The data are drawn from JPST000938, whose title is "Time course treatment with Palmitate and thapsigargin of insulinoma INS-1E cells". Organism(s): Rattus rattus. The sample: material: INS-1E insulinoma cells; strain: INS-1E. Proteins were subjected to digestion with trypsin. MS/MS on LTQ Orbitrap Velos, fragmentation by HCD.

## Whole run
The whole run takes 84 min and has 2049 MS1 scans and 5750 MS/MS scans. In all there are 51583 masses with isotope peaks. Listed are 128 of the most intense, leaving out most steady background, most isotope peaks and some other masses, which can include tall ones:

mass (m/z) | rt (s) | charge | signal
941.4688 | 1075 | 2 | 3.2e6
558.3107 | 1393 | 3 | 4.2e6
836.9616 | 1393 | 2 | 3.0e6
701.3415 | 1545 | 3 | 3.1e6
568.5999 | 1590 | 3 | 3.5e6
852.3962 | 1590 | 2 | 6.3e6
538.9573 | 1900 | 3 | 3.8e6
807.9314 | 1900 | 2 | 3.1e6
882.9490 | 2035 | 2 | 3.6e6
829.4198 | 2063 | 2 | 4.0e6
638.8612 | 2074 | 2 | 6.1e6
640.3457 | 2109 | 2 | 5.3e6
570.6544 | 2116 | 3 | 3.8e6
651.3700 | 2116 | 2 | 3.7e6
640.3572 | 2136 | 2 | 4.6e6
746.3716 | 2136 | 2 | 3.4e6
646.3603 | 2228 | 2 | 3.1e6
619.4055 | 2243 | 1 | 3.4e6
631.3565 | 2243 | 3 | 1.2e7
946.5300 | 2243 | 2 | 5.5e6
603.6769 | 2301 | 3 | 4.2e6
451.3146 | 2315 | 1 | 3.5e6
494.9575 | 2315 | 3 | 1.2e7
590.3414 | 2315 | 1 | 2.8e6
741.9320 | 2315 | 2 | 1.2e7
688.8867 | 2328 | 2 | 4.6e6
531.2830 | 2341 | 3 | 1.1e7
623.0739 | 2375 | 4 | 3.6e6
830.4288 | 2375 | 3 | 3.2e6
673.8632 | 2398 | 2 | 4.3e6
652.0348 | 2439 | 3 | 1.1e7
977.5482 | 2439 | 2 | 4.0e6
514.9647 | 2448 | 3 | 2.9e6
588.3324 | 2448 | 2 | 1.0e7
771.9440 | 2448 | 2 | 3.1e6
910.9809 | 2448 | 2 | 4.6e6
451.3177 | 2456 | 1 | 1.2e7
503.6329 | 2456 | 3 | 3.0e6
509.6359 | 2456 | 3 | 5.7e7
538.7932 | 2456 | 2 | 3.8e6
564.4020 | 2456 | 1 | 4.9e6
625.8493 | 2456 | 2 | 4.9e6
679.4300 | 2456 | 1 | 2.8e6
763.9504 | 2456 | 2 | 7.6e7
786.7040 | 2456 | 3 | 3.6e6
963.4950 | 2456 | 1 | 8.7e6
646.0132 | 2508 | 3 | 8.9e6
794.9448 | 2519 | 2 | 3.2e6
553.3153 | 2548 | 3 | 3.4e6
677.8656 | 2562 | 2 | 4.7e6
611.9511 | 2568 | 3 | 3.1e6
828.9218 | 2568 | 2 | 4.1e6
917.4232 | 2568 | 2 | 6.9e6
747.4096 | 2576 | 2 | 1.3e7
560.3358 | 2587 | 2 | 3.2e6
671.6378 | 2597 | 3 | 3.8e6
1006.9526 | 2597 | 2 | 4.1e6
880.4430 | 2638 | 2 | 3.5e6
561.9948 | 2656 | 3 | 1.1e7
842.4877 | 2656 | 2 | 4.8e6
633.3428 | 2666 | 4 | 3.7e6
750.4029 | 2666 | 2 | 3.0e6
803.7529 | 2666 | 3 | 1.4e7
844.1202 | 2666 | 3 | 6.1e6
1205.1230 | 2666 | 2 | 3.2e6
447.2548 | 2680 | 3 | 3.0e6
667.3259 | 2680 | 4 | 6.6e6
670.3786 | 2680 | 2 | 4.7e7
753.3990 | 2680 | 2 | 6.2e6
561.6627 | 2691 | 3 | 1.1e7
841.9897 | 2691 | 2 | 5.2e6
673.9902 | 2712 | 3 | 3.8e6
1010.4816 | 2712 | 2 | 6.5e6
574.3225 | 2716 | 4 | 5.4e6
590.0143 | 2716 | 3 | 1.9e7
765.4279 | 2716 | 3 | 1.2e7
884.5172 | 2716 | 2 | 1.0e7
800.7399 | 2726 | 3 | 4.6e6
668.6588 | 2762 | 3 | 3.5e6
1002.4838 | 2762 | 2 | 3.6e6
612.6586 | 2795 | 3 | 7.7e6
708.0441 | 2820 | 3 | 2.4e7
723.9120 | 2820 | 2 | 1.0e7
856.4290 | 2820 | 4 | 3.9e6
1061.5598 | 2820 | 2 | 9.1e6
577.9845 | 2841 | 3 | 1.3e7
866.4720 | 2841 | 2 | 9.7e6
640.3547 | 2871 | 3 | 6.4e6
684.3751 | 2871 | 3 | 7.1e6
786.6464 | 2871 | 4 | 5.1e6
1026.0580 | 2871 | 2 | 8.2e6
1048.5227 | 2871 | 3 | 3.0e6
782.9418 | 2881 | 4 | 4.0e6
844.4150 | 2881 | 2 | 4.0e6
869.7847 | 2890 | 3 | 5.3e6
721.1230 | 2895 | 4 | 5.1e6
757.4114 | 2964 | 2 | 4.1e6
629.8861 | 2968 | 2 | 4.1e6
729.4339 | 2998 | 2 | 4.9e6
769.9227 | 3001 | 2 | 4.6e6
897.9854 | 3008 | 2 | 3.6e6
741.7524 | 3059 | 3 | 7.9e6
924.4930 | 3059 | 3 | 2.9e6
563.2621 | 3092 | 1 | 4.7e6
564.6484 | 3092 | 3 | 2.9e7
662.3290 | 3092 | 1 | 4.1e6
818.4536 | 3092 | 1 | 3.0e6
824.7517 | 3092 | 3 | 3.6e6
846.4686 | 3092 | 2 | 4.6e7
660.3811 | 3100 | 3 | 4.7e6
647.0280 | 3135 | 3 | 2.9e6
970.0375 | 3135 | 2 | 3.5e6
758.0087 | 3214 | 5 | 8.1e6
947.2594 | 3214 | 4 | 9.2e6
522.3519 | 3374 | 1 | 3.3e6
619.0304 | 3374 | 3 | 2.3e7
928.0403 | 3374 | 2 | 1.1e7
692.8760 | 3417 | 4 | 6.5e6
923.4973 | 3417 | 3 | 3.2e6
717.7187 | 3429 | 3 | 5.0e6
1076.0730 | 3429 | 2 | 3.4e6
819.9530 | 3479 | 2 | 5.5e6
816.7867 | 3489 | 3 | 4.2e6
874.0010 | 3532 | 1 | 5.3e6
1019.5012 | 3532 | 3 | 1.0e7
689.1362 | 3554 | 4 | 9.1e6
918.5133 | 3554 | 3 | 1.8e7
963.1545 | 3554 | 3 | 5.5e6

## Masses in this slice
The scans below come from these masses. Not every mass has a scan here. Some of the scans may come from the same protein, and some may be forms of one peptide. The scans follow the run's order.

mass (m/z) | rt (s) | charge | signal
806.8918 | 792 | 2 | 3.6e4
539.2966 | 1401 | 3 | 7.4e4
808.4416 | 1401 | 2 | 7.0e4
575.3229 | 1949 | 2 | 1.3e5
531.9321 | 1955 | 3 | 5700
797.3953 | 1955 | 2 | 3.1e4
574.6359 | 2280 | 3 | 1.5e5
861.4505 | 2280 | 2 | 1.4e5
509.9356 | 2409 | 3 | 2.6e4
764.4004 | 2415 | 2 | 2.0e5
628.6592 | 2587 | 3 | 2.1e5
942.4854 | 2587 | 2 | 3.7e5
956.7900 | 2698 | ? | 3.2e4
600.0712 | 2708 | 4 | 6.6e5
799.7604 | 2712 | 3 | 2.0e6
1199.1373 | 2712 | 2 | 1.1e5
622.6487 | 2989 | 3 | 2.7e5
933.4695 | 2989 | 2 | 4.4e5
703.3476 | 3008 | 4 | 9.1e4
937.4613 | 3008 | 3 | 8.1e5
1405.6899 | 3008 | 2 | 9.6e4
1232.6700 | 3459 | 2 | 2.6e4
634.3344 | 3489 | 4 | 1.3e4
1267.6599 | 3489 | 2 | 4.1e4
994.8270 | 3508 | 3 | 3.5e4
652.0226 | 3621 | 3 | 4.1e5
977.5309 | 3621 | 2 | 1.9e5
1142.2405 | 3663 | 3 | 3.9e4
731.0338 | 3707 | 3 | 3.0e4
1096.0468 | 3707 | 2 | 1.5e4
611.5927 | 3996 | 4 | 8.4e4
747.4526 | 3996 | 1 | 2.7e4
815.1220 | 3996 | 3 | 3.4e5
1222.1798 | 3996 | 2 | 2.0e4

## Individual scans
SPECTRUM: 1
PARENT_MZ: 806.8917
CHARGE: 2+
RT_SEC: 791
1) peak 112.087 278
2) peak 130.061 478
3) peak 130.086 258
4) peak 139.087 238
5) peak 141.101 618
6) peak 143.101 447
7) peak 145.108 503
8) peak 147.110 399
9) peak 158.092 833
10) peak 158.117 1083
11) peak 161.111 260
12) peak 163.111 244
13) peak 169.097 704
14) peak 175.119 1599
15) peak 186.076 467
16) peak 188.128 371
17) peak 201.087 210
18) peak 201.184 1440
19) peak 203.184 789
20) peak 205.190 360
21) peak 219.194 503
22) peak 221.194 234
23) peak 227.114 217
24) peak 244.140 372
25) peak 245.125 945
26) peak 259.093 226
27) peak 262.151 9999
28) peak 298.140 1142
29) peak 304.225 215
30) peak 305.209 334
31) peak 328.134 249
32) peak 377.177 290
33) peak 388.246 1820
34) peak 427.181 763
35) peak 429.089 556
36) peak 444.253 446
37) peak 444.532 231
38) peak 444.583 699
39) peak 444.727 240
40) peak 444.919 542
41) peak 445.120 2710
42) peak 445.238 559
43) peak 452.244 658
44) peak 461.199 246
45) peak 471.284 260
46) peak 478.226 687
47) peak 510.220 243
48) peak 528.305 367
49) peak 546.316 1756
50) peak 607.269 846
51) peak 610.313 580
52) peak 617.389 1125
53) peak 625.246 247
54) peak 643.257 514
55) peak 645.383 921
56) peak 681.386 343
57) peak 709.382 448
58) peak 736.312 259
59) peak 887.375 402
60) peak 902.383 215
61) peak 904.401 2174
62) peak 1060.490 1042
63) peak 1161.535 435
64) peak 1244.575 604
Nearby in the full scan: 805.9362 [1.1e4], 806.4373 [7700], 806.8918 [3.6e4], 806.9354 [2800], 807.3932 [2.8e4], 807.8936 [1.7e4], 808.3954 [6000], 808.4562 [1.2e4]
Interpreted peaks: y1 (175.12) | y2 (262.15) | y3 (377.18) | y4 (478.23) | y5 (607.27) | y6 (736.31) | y8 (904.40) | y10 (1060.49) | y11 (1161.54) | b1 (452.24) | b3 (610.31) | b4 (709.38) | y1-NH3 (158.09) | y2-H2O (244.14) | y2-NH3 (245.13) | y4-NH3 (461.20) | y8-NH3 (887.38) | b3-CH4SO (546.32) | b4-CH4SO (645.38) | a4 (681.39) | int PA-CO (141.10) | int PA (169.10) | int AE (201.09) | int EE (259.09) | int PAE (298.14) | int PAEE (427.18) | int PAEETD (643.26) | imm. R-NH3 (112.09) | intact tag (305.21)
Sequence: [+304.2054]-M[+15.9949]TGVPAEETDSR, probability 0.99

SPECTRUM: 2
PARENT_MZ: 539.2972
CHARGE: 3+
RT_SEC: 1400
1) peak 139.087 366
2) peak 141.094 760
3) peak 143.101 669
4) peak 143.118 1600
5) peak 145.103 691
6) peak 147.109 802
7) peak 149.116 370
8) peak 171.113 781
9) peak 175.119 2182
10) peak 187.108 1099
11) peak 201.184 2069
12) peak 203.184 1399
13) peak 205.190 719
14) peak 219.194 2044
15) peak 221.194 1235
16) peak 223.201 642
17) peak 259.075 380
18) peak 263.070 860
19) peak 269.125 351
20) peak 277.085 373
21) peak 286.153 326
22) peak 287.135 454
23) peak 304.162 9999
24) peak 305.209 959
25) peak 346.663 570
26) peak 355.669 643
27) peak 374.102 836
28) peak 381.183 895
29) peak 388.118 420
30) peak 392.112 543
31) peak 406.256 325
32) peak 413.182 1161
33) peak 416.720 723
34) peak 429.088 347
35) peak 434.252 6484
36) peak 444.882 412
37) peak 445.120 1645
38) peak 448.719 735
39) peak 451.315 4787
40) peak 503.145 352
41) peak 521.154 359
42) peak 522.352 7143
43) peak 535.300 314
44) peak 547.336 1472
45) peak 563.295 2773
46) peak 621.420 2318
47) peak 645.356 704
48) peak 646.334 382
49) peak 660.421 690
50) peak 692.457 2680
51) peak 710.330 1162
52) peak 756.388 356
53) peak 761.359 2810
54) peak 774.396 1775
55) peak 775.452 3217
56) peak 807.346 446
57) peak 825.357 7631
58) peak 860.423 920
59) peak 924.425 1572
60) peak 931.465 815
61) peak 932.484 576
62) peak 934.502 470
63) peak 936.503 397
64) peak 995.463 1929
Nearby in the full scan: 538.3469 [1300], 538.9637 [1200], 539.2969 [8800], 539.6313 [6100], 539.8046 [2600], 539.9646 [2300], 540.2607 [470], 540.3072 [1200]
Interpreted peaks: y1 (451.32) | y2 (522.35) | y3 (621.42) | y4 (692.46) | b1 (434.25) | b2 (563.30) | b3 (710.33) | b4 (825.36) | b5 (924.43) | b6 (995.46) | b3-CH4SO (646.33) | b4-CH4SO (761.36) | b4-H2O (807.35) | b5-CH4SO (860.42) | b6-CH4SO (931.47) | a1 (406.26) | a2 (535.30) | int VA-CO (143.12) | int VA (171.11) | int EM[+15.9949]-H2O (259.08) | int M[+15.9949]D (263.07) | int EM[+15.9949] (277.09) | int EM[+15.9949]D-H2O (374.10) | int EM[+15.9949]D (392.11) | intact tag (305.21) | b6-CH4SO isotope (932.48)
Sequence: [+304.2054]-EEM[+15.9949]DVAVAK[+304.2054], probability 0.99

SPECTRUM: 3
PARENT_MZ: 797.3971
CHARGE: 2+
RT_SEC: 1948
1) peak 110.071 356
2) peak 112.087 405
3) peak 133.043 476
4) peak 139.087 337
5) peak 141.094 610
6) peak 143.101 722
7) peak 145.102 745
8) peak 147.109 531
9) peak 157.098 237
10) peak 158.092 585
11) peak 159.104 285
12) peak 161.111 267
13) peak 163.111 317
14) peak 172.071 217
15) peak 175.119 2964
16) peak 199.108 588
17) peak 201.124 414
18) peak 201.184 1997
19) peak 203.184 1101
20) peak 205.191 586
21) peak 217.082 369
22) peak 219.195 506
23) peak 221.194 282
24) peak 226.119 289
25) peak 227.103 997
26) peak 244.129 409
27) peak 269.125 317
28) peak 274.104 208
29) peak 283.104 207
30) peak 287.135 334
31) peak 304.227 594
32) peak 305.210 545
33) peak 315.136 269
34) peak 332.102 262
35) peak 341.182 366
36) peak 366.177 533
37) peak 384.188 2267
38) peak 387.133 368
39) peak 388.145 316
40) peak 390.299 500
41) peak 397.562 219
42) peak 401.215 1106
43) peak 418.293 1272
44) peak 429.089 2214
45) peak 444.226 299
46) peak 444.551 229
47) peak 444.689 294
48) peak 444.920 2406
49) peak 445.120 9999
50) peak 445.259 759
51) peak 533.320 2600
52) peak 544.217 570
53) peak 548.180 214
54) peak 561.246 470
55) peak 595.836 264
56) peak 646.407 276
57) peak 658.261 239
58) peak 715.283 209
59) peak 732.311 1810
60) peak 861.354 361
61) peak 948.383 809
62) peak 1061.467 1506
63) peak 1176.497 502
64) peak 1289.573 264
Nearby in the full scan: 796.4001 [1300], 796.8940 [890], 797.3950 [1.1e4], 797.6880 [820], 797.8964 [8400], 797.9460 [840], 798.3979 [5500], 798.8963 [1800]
Interpreted peaks: y1 (175.12) | y3 (401.22) | y4 (561.25) | y6 (732.31) | y7 (861.35) | y8 (948.38) | y9 (1061.47) | y10 (1176.50) | b1 (418.29) | b2 (533.32) | b3 (646.41) | y1-NH3 (158.09) | y2-NH3 (287.14) | y3-NH3 (384.19) | y4-NH3 (544.22) | y5-NH3 (658.26) | y6-NH3 (715.28) | a1 (390.30) | int SEG (274.10) | int GNC[+57.0215] (332.10) | int C[+57.0215]PE (387.13) | int SEGN (388.15) | imm. R-NH3 (112.09) | imm. C(cam) (133.04) | intact tag (305.21)
Sequence: [+304.2054]-IN[+0.9840]ISEGNC[+57.0215]PER, probability 0.99

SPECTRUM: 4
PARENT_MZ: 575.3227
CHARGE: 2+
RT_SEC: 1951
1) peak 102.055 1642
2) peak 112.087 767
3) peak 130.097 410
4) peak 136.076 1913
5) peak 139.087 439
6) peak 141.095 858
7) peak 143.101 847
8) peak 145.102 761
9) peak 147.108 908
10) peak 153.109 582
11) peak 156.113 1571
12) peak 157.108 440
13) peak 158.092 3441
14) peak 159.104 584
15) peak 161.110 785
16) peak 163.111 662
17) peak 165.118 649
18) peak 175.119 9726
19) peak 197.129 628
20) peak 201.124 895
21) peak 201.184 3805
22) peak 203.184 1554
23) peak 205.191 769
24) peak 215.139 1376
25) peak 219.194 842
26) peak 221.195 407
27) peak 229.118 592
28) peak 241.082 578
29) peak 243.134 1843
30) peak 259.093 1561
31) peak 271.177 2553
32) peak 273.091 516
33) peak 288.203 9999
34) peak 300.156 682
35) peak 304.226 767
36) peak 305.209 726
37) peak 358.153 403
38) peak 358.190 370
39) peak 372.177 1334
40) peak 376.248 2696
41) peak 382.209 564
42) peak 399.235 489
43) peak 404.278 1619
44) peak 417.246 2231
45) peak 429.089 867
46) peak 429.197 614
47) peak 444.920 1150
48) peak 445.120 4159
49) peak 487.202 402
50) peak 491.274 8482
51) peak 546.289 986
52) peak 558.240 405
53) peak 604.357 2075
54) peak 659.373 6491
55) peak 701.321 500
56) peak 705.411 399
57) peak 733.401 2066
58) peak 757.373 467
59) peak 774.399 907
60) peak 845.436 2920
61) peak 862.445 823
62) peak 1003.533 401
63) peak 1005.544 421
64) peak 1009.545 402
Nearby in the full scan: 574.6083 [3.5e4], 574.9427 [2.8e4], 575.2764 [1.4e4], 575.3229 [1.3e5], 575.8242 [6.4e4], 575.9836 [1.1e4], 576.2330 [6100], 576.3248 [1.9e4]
Interpreted peaks: y1 (175.12) | y2 (288.20) | y3 (417.25) | y4 (546.29) | y5 (659.37) | y6 (774.40) | b1 (376.25) | b2 (491.27) | b3 (604.36) | b4 (733.40) | b5 (862.45) | y1-H2O (157.11) | y1-NH3 (158.09) | y2-NH3 (271.18) | y3-H2O (399.24) | y6-NH3 (757.37) | a4 (705.41) | int DI-CO (201.12) | int IE-CO (215.14) | int DI (229.12) | int EE-H2O (241.08) | int IE (243.13) | int EE (259.09) | int IEE (372.18) | int DIEE (487.20) | imm. E (102.06) | imm. R-NH3 (112.09) | intact tag (305.21)
Sequence: [+304.2054]-ADIEEIR, probability 0.95; alternatively [+304.2054]-ADLEEIR, probability 0.05

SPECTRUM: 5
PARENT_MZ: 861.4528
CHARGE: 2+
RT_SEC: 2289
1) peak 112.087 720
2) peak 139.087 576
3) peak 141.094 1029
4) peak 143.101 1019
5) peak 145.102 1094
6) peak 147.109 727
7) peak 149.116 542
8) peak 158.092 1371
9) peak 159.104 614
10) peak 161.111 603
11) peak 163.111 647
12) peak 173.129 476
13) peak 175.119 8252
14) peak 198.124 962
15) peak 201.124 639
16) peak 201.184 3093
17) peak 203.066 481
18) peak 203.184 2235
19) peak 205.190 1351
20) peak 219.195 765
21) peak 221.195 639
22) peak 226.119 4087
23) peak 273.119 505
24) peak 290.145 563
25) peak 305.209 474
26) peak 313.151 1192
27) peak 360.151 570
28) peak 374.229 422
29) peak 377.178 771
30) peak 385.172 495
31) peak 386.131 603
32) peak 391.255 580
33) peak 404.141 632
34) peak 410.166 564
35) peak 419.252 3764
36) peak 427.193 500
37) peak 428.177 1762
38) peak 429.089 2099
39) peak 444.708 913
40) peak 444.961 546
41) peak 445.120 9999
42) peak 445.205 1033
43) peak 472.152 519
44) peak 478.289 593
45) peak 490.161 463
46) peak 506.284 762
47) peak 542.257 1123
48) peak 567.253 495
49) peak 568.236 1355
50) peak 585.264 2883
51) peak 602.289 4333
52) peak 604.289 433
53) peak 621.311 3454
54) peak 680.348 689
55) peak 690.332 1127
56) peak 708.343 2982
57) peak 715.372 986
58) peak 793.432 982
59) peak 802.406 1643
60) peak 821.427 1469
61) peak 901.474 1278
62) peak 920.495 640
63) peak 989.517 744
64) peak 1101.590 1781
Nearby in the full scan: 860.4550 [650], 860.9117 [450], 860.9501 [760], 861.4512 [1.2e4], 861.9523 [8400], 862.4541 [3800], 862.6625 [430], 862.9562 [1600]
Interpreted peaks: y1 (175.12) | y2 (290.15) | y3 (377.18) | y5 (602.29) | y6 (715.37) | y7 (802.41) | y8 (901.47) | y10 (1101.59) | b1 (419.25) | b2 (506.28) | b3 (621.31) | b4 (708.34) | b5 (821.43) | b6 (920.50) | y1-NH3 (158.09) | y2-NH3 (273.12) | y3-NH3 (360.15) | y5-NH3 (585.26) | b3-NH3 (604.29) | b4-H2O (690.33) | b7-H2O (989.52) | a1 (391.26) | a2 (478.29) | a4 (680.35) | a5 (793.43) | int SI-CO (173.13) | int PQ-CO (198.12) | int SI (201.12) | int SD (203.07) | int PQ (226.12) | int PQS (313.15) | int PQSD (428.18) | imm. R-NH3 (112.09) | intact tag (305.21)
Sequence: [+304.2054]-NSDSIVSLPQSDR, probability 0.99

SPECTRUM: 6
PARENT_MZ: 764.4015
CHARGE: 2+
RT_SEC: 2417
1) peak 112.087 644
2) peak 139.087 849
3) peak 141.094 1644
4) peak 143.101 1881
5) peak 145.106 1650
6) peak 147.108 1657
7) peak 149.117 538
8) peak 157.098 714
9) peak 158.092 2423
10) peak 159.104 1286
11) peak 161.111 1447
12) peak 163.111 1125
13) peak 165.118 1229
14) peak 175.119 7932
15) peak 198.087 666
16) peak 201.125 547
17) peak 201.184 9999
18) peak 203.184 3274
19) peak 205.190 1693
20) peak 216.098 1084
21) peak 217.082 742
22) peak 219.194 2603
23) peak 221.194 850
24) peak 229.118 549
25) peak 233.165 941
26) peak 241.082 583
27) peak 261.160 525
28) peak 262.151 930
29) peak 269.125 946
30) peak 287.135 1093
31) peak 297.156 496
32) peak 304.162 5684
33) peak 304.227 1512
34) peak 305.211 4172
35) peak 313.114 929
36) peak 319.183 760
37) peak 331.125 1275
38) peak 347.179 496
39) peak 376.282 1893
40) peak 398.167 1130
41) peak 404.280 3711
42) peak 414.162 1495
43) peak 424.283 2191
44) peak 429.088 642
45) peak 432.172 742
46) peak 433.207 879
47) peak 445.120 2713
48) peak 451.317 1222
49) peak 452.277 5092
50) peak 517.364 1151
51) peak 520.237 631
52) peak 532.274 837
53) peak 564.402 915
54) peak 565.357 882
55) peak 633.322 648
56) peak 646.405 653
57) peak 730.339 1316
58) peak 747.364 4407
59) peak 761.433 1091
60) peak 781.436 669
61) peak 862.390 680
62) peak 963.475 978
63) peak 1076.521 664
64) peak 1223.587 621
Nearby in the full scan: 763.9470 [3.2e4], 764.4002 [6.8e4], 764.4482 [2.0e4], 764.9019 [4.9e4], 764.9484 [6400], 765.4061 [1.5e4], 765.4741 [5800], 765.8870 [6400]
Interpreted peaks: y1 (175.12) | y2 (304.16) | y3 (433.21) | y4 (532.27) | y5 (633.32) | y6 (747.36) | y7 (862.39) | y9 (1076.52) | b1 (452.28) | b2 (565.36) | b4 (781.44) | y1-NH3 (158.09) | y2-NH3 (287.14) | y6-NH3 (730.34) | a1 (424.28) | int TDN-H2O (313.11) | int TDN (331.13) | int TDNT (432.17) | imm. R-NH3 (112.09) | intact tag (305.21)
Sequence: [+304.2054]-FITDNTVEER, probability 0.99

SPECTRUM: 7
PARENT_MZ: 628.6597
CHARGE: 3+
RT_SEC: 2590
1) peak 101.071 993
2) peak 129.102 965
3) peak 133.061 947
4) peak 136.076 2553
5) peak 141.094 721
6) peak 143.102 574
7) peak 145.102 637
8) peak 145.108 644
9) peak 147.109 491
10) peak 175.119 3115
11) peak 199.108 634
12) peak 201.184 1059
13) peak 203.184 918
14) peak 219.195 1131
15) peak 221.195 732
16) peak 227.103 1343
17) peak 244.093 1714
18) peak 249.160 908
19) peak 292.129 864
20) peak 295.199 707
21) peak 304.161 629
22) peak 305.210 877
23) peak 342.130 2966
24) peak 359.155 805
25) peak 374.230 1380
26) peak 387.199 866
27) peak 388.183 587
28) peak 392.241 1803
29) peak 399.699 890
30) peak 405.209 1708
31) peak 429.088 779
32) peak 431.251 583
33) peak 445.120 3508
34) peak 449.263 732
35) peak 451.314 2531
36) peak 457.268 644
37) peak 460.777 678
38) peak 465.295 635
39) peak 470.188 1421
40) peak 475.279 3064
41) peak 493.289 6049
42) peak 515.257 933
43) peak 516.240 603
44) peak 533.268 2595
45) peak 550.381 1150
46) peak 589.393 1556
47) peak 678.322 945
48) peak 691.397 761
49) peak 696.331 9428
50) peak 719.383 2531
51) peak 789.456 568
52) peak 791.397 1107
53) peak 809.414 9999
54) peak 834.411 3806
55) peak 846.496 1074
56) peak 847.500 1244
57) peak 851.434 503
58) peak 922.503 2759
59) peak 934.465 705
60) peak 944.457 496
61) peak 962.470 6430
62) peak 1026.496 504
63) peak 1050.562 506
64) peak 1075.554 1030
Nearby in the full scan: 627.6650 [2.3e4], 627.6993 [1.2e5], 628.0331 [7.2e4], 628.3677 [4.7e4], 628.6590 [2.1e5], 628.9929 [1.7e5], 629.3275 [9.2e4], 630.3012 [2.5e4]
Interpreted peaks: y1 (175.12) | y2 (304.16) | y3 (405.21) | y4 (533.27) | y5 (696.33) | y6 (809.41) | y7 (922.50) | y8 (1050.56) | b1 (392.24) | b2 (493.29) | b4 (719.38) | b5 (834.41) | b6 (962.47) | b7 (1075.55) | y3-H2O (387.20) | y3-NH3 (388.18) | y4-H2O (515.26) | y4-NH3 (516.24) | y5-H2O (678.32) | y6-H2O (791.40) | b2-H2O (475.28) | b6-H2O (944.46) | a2 (465.30) | a4 (691.40) | a6 (934.47) | int TP (199.11) | int PE (227.10) | int DQ (244.09) | int YQ (292.13) | int PED (342.13) | int QTE (359.16) | int PEDQ (470.19) | imm. Q (101.07) | imm. Y (136.08) | intact tag (305.21)
Sequence: [+304.2054]-STPEDQILYQTER, probability 0.99

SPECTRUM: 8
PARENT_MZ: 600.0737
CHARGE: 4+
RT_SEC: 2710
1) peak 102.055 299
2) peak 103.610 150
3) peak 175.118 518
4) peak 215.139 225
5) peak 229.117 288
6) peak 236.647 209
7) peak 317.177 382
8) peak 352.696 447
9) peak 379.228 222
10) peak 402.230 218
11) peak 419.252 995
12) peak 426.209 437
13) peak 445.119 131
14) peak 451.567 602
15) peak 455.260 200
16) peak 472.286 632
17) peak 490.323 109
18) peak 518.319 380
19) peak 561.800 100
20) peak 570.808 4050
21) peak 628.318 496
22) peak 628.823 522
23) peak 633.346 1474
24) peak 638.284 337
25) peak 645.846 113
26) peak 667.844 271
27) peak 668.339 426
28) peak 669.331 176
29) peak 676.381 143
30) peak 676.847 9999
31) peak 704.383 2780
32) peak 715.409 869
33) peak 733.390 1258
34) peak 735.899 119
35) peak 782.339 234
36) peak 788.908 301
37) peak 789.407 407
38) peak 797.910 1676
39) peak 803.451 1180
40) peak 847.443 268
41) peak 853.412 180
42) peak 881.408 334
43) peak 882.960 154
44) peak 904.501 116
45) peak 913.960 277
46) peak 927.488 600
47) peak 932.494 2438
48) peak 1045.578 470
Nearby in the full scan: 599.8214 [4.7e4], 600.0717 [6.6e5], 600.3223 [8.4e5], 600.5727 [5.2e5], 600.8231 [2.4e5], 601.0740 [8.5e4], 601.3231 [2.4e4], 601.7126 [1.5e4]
Interpreted peaks: y1 (175.12) | y4 (472.29) | y4(2+) (236.65) | y7 (715.41) | y9 (927.49) | y11(2+) (570.81) | y12(2+) (628.32) | y13(2+) (676.85) | y13(3+) (451.57) | y14(2+) (733.39) | y15(2+) (797.91) | y16(2+) (847.44) | y17(2+) (882.96) | b1 (419.25) | b2 (518.32) | b3 (633.35) | b4 (704.38) | b5 (803.45) | b6 (932.49) | b7 (1045.58) | b11(2+) (735.90) | b15(2+) (913.96) | y4-NH3 (455.26) | y11-H2O(2+) (561.80) | y13-H2O(2+) (667.84) | y13-NH3(2+) (668.34) | y15-H2O(2+) (788.91) | a2 (490.32) | a4 (676.38) | a6 (904.50) | int VE (229.12) | int PDGR (426.21) | int PDGRPD (638.28) | imm. E (102.06) | y12(2+) isotope (628.82) | y15-H2O(2+) isotope (789.41)
Sequence: [+304.2054]-NVDAVEIPDGRPDSGVPSLR, probability 0.99

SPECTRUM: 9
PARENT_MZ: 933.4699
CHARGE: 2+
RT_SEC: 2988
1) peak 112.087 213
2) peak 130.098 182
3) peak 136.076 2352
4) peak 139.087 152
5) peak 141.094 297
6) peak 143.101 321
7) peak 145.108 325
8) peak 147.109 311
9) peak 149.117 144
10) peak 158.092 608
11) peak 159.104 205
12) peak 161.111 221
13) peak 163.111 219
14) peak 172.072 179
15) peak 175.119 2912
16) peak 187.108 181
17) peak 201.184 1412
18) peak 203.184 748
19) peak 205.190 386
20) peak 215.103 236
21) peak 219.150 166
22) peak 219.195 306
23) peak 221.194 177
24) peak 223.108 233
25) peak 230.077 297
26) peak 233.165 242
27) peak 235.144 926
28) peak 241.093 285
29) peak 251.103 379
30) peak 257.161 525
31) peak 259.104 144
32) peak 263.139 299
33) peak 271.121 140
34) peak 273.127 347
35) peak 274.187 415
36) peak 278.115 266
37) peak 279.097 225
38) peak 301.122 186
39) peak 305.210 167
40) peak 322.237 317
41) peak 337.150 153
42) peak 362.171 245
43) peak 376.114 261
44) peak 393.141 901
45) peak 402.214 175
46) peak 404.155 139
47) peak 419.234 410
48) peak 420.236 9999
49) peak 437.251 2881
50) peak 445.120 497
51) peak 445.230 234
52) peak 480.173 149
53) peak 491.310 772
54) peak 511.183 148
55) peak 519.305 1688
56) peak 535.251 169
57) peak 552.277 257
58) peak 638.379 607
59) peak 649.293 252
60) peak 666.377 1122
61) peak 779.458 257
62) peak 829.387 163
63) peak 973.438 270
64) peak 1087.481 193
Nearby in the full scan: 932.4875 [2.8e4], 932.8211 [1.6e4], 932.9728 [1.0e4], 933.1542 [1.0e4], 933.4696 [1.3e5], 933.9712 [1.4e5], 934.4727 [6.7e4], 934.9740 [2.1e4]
Interpreted peaks: y1 (175.12) | y2 (274.19) | y3 (437.25) | y4 (552.28) | y6 (829.39) | y8 (973.44) | y9 (1087.48) | b1 (420.24) | b2 (519.31) | b3 (666.38) | b4 (779.46) | y1-NH3 (158.09) | y2-NH3 (257.16) | y3-H2O (419.23) | y4-NH3 (535.25) | y5-NH3 (649.29) | a2 (491.31) | a3 (638.38) | int NG (172.07) | int SY-CO (223.11) | int ND (230.08) | int YV-CO (235.14) | int NGS-H2O (241.09) | int SY (251.10) | int NGS (259.10) | int YV (263.14) | int YN (278.12) | int DY (279.10) | int YND (393.14) | int SYND (480.17) | imm. R-NH3 (112.09) | imm. Y (136.08) | intact tag (305.21)
Sequence: [+304.2054]-DVFLNGSYNDYVR, probability 0.99

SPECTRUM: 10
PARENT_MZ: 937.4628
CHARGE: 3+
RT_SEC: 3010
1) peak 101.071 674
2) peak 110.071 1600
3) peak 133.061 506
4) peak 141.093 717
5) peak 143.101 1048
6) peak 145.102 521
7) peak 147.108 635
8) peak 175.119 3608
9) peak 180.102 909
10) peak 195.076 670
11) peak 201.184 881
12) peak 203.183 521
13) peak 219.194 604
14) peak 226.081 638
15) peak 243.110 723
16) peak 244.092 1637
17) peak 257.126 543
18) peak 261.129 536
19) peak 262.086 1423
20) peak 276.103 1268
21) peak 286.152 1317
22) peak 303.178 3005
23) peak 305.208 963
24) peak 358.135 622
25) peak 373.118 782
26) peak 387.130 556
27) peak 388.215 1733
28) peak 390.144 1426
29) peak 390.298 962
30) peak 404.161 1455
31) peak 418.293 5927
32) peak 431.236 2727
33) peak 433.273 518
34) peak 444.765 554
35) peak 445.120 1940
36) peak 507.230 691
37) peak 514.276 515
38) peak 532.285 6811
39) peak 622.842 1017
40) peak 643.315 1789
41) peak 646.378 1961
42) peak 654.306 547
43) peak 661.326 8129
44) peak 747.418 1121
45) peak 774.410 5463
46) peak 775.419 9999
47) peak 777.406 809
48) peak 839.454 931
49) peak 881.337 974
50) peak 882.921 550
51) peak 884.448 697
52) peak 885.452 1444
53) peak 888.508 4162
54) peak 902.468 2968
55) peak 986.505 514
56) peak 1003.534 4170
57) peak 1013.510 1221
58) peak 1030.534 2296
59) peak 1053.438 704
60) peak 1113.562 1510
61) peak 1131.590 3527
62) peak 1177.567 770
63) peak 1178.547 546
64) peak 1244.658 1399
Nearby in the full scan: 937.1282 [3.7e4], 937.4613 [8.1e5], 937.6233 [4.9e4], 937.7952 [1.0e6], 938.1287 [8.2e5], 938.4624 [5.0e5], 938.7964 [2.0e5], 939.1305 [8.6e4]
Interpreted peaks: y1 (175.12) | y2 (303.18) | y3 (431.24) | y4 (532.29) | y5 (661.33) | y6 (774.41) | y7 (902.47) | y8 (1030.53) | y9 (1177.57) | b1 (418.29) | b3 (646.38) | b4 (775.42) | b5 (888.51) | b6 (1003.53) | b7 (1131.59) | y2-NH3 (286.15) | y4-H2O (514.28) | y5-H2O (643.32) | y7-H2O (884.45) | y7-NH3 (885.45) | y8-NH3 (1013.51) | y9-CH4SO (1113.56) | b6-NH3 (986.51) | a1 (390.30) | int NE-H2O (226.08) | int NQ (243.11) | int NE (244.09) | int QQ (257.13) | int LM[+15.9949] (261.13) | int M[+15.9949]N (262.09) | int QM[+15.9949] (276.10) | int NNE (358.14) | int M[+15.9949]NQ (390.14) | int QM[+15.9949]Q (404.16) | imm. Q (101.07) | intact tag (305.21)
Sequence: [+304.2054]-INNEIDQLM[+15.9949]NQM[+15.9949]QQIETQQR, probability 0.99

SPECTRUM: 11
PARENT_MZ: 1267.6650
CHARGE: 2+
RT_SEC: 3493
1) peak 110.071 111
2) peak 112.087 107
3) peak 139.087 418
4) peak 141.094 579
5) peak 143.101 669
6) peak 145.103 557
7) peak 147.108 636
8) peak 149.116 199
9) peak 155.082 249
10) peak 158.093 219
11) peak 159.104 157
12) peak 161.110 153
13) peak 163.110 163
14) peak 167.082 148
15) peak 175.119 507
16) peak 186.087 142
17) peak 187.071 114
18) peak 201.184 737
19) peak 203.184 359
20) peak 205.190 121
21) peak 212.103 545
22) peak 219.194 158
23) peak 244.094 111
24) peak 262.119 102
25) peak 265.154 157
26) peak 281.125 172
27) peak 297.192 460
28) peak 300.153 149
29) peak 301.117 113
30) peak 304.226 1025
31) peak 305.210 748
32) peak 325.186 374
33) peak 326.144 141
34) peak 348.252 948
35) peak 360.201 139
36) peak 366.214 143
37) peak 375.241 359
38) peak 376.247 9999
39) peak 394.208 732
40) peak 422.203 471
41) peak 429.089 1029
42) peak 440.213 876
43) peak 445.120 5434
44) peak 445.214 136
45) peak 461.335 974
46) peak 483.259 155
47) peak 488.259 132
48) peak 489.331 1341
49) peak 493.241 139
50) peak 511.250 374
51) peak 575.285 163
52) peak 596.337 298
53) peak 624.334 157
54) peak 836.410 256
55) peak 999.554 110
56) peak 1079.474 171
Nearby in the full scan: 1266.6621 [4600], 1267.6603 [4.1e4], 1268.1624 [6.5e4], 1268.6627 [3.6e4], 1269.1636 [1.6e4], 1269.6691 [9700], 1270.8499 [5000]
Interpreted peaks: y1 (175.12) | y3 (360.20) | y4 (488.26) | y5 (575.29) | y7 (836.41) | y10 (1079.47) | b1 (376.25) | b2 (489.33) | b8 (999.55) | y1-NH3 (158.09) | a1 (348.25) | a2 (461.34) | int PG (155.08) | int QG (186.09) | int DA (187.07) | int PGG (212.10) | int EN (244.09) | int NF (262.12) | int LDA (300.15) | int GEN (301.12) | int LPGG (325.19) | int PGGLD (440.21) | int PGGLDA (511.25) | imm. R-NH3 (112.09) | intact tag (305.21)
Sequence: [+304.2054]-ALPGGLDAIITEGGENFSQGQR, probability 0.90

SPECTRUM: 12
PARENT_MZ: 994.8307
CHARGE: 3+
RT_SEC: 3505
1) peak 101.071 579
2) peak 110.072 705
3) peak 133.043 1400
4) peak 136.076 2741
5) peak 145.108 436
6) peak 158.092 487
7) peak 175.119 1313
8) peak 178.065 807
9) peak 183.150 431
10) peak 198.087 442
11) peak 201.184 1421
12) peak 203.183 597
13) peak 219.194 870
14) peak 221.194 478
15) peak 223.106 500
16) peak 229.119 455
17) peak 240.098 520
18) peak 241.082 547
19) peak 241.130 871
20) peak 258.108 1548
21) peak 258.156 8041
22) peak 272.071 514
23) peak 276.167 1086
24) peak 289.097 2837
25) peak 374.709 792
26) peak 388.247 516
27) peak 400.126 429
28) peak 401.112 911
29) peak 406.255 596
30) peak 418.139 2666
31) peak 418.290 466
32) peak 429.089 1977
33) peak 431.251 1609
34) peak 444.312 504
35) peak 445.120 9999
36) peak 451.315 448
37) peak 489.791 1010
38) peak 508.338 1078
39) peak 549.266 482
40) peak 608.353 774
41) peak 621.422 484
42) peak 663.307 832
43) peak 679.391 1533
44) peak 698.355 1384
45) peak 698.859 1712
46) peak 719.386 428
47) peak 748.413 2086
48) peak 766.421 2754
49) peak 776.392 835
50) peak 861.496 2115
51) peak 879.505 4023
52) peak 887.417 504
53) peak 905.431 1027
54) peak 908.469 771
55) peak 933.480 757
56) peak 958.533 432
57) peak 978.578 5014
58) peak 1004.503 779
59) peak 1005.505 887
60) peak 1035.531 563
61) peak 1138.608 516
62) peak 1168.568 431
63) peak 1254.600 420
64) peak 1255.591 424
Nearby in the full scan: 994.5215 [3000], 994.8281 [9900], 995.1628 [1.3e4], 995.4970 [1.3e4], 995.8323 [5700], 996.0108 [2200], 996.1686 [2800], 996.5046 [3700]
Interpreted peaks: y1 (175.12) | y2 (276.17) | y5 (549.27) | y6 (663.31) | y7 (776.39) | y8 (905.43) | y9 (1004.50) | y11 (1254.60) | b1 (406.26) | b3 (608.35) | b4 (679.39) | b5 (766.42) | b6 (879.51) | b7 (978.58) | b8 (1138.61) | y1-NH3 (158.09) | y2-H2O (258.16) | y8-H2O (887.42) | b5-H2O (748.41) | b6-H2O (861.50) | int VE (229.12) | int QE-H2O (240.10) | int QE (258.11) | int C[+57.0215]Q (289.10) | int C[+57.0215]QE-H2O (400.13) | int C[+57.0215]QE (418.14) | imm. Q (101.07) | imm. C(cam) (133.04) | imm. Y (136.08) | y9 isotope (1005.51) | y11 isotope (1255.59)
Sequence: [+304.2054]-TTTASLVC[+57.0215]QELGYSYVELNASDTR, probability 0.99

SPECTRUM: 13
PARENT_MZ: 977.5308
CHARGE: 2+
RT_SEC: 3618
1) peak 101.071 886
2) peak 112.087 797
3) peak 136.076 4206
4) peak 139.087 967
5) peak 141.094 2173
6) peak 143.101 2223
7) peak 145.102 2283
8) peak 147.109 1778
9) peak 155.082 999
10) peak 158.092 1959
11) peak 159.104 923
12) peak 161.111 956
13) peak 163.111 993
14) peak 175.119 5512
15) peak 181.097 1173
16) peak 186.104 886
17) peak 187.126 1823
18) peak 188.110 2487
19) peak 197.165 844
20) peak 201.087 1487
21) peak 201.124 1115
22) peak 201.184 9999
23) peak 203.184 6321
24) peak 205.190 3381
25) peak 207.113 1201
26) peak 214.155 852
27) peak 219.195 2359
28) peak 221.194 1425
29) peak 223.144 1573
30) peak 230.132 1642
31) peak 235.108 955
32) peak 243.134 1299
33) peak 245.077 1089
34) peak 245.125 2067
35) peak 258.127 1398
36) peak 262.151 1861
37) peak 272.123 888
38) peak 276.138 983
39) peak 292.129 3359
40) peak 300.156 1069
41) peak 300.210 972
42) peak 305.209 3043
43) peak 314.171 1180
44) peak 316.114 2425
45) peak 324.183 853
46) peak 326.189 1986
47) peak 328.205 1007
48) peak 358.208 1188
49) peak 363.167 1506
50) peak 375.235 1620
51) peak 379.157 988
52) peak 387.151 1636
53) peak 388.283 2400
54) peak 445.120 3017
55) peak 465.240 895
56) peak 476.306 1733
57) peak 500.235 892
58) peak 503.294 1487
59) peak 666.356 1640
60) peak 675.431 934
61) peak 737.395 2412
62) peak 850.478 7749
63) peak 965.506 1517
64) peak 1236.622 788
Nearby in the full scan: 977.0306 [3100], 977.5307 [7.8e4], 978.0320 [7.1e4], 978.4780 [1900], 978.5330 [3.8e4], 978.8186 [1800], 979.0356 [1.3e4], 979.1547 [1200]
Interpreted peaks: y1 (175.12) | y2 (262.15) | y3 (375.24) | b4 (675.43) | y1-NH3 (158.09) | y2-NH3 (245.13) | y3-NH3 (358.21) | imm. R-NH3 (112.09) | intact tag (305.21)
Sequence: [+304.2054]-LGSLSARSDSEATISR, probability 0.90

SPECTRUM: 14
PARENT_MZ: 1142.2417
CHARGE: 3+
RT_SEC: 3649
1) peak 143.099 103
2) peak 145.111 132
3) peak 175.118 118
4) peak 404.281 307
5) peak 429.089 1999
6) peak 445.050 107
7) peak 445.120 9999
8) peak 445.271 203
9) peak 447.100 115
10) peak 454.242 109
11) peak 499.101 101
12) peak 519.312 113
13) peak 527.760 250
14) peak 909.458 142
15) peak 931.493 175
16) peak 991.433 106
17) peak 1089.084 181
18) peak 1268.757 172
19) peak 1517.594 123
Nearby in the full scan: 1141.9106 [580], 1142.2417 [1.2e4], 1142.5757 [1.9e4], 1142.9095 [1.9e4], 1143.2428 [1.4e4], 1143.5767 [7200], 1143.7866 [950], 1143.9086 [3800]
Interpreted peaks: none made
Sequence: unassigned

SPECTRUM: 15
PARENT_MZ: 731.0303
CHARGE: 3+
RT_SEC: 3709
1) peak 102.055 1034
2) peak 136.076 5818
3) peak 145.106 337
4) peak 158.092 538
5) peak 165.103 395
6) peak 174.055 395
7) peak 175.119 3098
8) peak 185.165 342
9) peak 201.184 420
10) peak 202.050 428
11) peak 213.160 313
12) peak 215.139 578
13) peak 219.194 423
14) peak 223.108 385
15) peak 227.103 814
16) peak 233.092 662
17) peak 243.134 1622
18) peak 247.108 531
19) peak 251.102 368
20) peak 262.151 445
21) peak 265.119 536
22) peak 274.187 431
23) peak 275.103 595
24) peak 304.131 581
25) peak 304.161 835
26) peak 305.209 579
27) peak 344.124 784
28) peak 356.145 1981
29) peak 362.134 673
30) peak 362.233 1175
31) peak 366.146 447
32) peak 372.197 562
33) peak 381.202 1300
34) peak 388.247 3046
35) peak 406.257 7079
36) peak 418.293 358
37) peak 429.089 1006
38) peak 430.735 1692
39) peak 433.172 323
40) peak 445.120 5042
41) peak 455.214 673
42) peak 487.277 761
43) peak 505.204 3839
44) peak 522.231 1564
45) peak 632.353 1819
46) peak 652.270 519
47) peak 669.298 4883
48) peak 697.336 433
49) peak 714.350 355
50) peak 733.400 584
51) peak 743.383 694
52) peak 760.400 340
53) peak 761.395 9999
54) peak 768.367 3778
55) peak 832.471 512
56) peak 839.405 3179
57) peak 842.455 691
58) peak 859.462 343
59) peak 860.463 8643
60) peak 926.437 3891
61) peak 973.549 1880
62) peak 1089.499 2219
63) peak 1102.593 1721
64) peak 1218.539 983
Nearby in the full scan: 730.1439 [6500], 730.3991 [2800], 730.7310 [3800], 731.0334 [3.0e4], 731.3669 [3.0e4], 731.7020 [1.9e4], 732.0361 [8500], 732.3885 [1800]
Interpreted peaks: y1 (175.12) | y2 (304.16) | y3 (522.23) | y4 (669.30) | y5 (768.37) | y6 (839.41) | y7 (926.44) | y8 (1089.50) | y9 (1218.54) | b1 (406.26) | b3 (632.35) | b4 (761.40) | b5 (860.46) | b6 (973.55) | b7 (1102.59) | y1-NH3 (158.09) | y3-NH3 (505.20) | y4-NH3 (652.27) | b4-H2O (743.38) | b5-H2O (842.46) | a4 (733.40) | a5 (832.47) | int VI-CO (185.17) | int VI (213.16) | int IE-CO (215.14) | int YS-CO (223.11) | int PE (227.10) | int YS-H2O (233.09) | int IE (243.13) | int YS (251.10) | int PEE (356.15) | int FW[+31.9898] (366.15) | int PEEV (455.21) | int PEEVIE (697.34) | imm. E (102.06) | imm. Y (136.08) | intact tag (305.21)
Sequence: [+304.2054]-TPEEVIEYSAVFW[+31.9898]ER, probability 0.90

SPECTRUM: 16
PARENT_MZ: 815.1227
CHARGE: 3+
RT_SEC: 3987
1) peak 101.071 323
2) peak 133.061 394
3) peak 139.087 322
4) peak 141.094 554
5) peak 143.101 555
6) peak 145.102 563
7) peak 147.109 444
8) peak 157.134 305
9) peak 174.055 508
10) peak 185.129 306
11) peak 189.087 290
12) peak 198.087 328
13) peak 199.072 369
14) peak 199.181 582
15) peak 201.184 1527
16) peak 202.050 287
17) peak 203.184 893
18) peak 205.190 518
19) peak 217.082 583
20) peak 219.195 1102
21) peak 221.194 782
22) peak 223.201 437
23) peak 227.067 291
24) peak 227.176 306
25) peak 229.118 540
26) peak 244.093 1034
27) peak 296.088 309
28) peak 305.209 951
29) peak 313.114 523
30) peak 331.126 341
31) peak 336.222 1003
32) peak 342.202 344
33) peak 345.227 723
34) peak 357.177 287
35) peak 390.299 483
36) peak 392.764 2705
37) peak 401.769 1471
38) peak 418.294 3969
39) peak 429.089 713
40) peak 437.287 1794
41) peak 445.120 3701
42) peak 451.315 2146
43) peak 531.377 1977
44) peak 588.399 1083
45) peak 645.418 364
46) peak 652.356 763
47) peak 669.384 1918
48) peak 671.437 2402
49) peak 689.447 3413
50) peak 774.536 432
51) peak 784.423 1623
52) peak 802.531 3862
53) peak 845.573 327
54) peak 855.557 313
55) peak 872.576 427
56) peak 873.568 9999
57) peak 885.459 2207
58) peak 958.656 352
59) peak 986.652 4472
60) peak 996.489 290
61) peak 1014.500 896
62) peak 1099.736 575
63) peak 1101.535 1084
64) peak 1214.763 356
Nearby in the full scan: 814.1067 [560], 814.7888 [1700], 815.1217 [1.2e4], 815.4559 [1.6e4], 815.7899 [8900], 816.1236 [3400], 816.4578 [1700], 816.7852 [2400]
Interpreted peaks: y1 (451.32) | y2 (669.38) | y4 (885.46) | y5 (1014.50) | y6 (1101.54) | b1 (418.29) | b2 (531.38) | b3 (588.40) | b4 (689.45) | b5 (802.53) | b6 (873.57) | b7 (986.65) | b8 (1099.74) | b9 (1214.76) | y2-NH3 (652.36) | y5-H2O (996.49) | b4-H2O (671.44) | b6-H2O (855.56) | a1 (390.30) | a5 (774.54) | a6 (845.57) | a7 (958.66) | int LA-CO (157.13) | int LA (185.13) | int SE-CO (189.09) | int SE-H2O (199.07) | int LI-CO (199.18) | int SE (217.08) | int LI (227.18) | int ID (229.12) | int DQ (244.09) | int DQS-H2O (313.11) | int DQS (331.13) | int LID (342.20) | int IDQ (357.18) | imm. Q (101.07) | intact tag (305.21)
Sequence: [+304.2054]-ILGTLALIDQSETDW[+31.9898]K[+304.2054], probability 0.90

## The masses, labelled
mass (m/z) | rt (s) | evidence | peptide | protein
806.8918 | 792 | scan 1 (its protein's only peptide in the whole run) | [+304.2054]-M[+15.9949]TGVPAEETDSR | Oxr1 (rests on one peptide)
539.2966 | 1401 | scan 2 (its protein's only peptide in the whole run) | [+304.2054]-EEM[+15.9949]DVAVAK[+304.2054] | Coasy (rests on one peptide)
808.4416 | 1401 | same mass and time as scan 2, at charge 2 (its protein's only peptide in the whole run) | [+304.2054]-EEM[+15.9949]DVAVAK[+304.2054] | Coasy (rests on one peptide)
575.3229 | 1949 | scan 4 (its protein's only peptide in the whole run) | [+304.2054]-ADIEEIR | Nucb2 (or a close relative) (rests on one peptide)
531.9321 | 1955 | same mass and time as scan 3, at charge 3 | [+304.2054]-IN[+0.9840]ISEGNC[+57.0215]PER | Pcbp2
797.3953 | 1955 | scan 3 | [+304.2054]-IN[+0.9840]ISEGNC[+57.0215]PER | Pcbp2
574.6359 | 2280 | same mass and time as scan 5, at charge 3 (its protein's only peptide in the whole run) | [+304.2054]-NSDSIVSLPQSDR | Clasp1 (rests on one peptide)
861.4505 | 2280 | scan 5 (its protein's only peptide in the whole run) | [+304.2054]-NSDSIVSLPQSDR | Clasp1 (rests on one peptide)
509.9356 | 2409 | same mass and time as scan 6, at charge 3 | [+304.2054]-FITDNTVEER | Smarca5
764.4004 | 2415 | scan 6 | [+304.2054]-FITDNTVEER | Smarca5
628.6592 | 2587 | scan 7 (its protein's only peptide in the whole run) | [+304.2054]-STPEDQILYQTER | Mlec (rests on one peptide)
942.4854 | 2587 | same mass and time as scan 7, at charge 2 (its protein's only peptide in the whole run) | [+304.2054]-STPEDQILYQTER | Mlec (rests on one peptide)
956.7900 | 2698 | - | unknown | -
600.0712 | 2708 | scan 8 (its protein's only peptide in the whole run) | [+304.2054]-NVDAVEIPDGRPDSGVPSLR | Irgq (rests on one peptide)
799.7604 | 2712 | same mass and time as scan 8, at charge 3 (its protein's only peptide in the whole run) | [+304.2054]-NVDAVEIPDGRPDSGVPSLR | Irgq (rests on one peptide)
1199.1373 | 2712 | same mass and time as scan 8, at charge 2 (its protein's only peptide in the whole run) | [+304.2054]-NVDAVEIPDGRPDSGVPSLR | Irgq (rests on one peptide)
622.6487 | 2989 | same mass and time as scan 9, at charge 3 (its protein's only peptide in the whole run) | [+304.2054]-DVFLNGSYNDYVR | Ythdc1 (rests on one peptide)
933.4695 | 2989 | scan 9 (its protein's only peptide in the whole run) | [+304.2054]-DVFLNGSYNDYVR | Ythdc1 (rests on one peptide)
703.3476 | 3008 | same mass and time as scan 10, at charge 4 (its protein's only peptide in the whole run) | [+304.2054]-INNEIDQLM[+15.9949]NQM[+15.9949]QQIETQQR | Smc3 (rests on one peptide)
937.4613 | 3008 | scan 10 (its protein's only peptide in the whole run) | [+304.2054]-INNEIDQLM[+15.9949]NQM[+15.9949]QQIETQQR | Smc3 (rests on one peptide)
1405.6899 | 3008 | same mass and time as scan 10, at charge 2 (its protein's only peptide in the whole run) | [+304.2054]-INNEIDQLM[+15.9949]NQM[+15.9949]QQIETQQR | Smc3 (rests on one peptide)
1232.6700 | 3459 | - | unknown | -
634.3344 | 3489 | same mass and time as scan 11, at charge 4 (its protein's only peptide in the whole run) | [+304.2054]-ALPGGLDAIITEGGENFSQGQR | Abcc8 (rests on one peptide)
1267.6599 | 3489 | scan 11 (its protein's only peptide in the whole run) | [+304.2054]-ALPGGLDAIITEGGENFSQGQR | Abcc8 (rests on one peptide)
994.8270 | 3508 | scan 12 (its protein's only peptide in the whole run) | [+304.2054]-TTTASLVC[+57.0215]QELGYSYVELNASDTR | Rfc1 (rests on one peptide)
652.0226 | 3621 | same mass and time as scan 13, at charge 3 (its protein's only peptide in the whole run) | [+304.2054]-LGSLSARSDSEATISR | Cep170 (rests on one peptide)
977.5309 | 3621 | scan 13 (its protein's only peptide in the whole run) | [+304.2054]-LGSLSARSDSEATISR | Cep170 (rests on one peptide)
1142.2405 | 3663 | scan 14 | unknown | -
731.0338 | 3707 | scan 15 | [+304.2054]-TPEEVIEYSAVFW[+31.9898]ER | Smarca5
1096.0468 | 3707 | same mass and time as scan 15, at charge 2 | [+304.2054]-TPEEVIEYSAVFW[+31.9898]ER | Smarca5
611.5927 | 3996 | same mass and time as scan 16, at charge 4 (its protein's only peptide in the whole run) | [+304.2054]-ILGTLALIDQSETDW[+31.9898]K[+304.2054] | Ppa2 (rests on one peptide)
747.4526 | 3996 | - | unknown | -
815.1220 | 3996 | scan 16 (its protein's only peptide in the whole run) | [+304.2054]-ILGTLALIDQSETDW[+31.9898]K[+304.2054] | Ppa2 (rests on one peptide)
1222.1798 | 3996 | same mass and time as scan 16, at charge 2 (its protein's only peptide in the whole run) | [+304.2054]-ILGTLALIDQSETDW[+31.9898]K[+304.2054] | Ppa2 (rests on one peptide)

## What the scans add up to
- Scans 6 and 15: 2 peptides of SWI/SNF related, matrix associated, actin dependent regulator of chromatin, subfamily a, member 5 (Smarca5, A0A8I5ZQQ5, Rattus norvegicus). These scans cover residues 606-615 and 875-889 of its 1051 residues.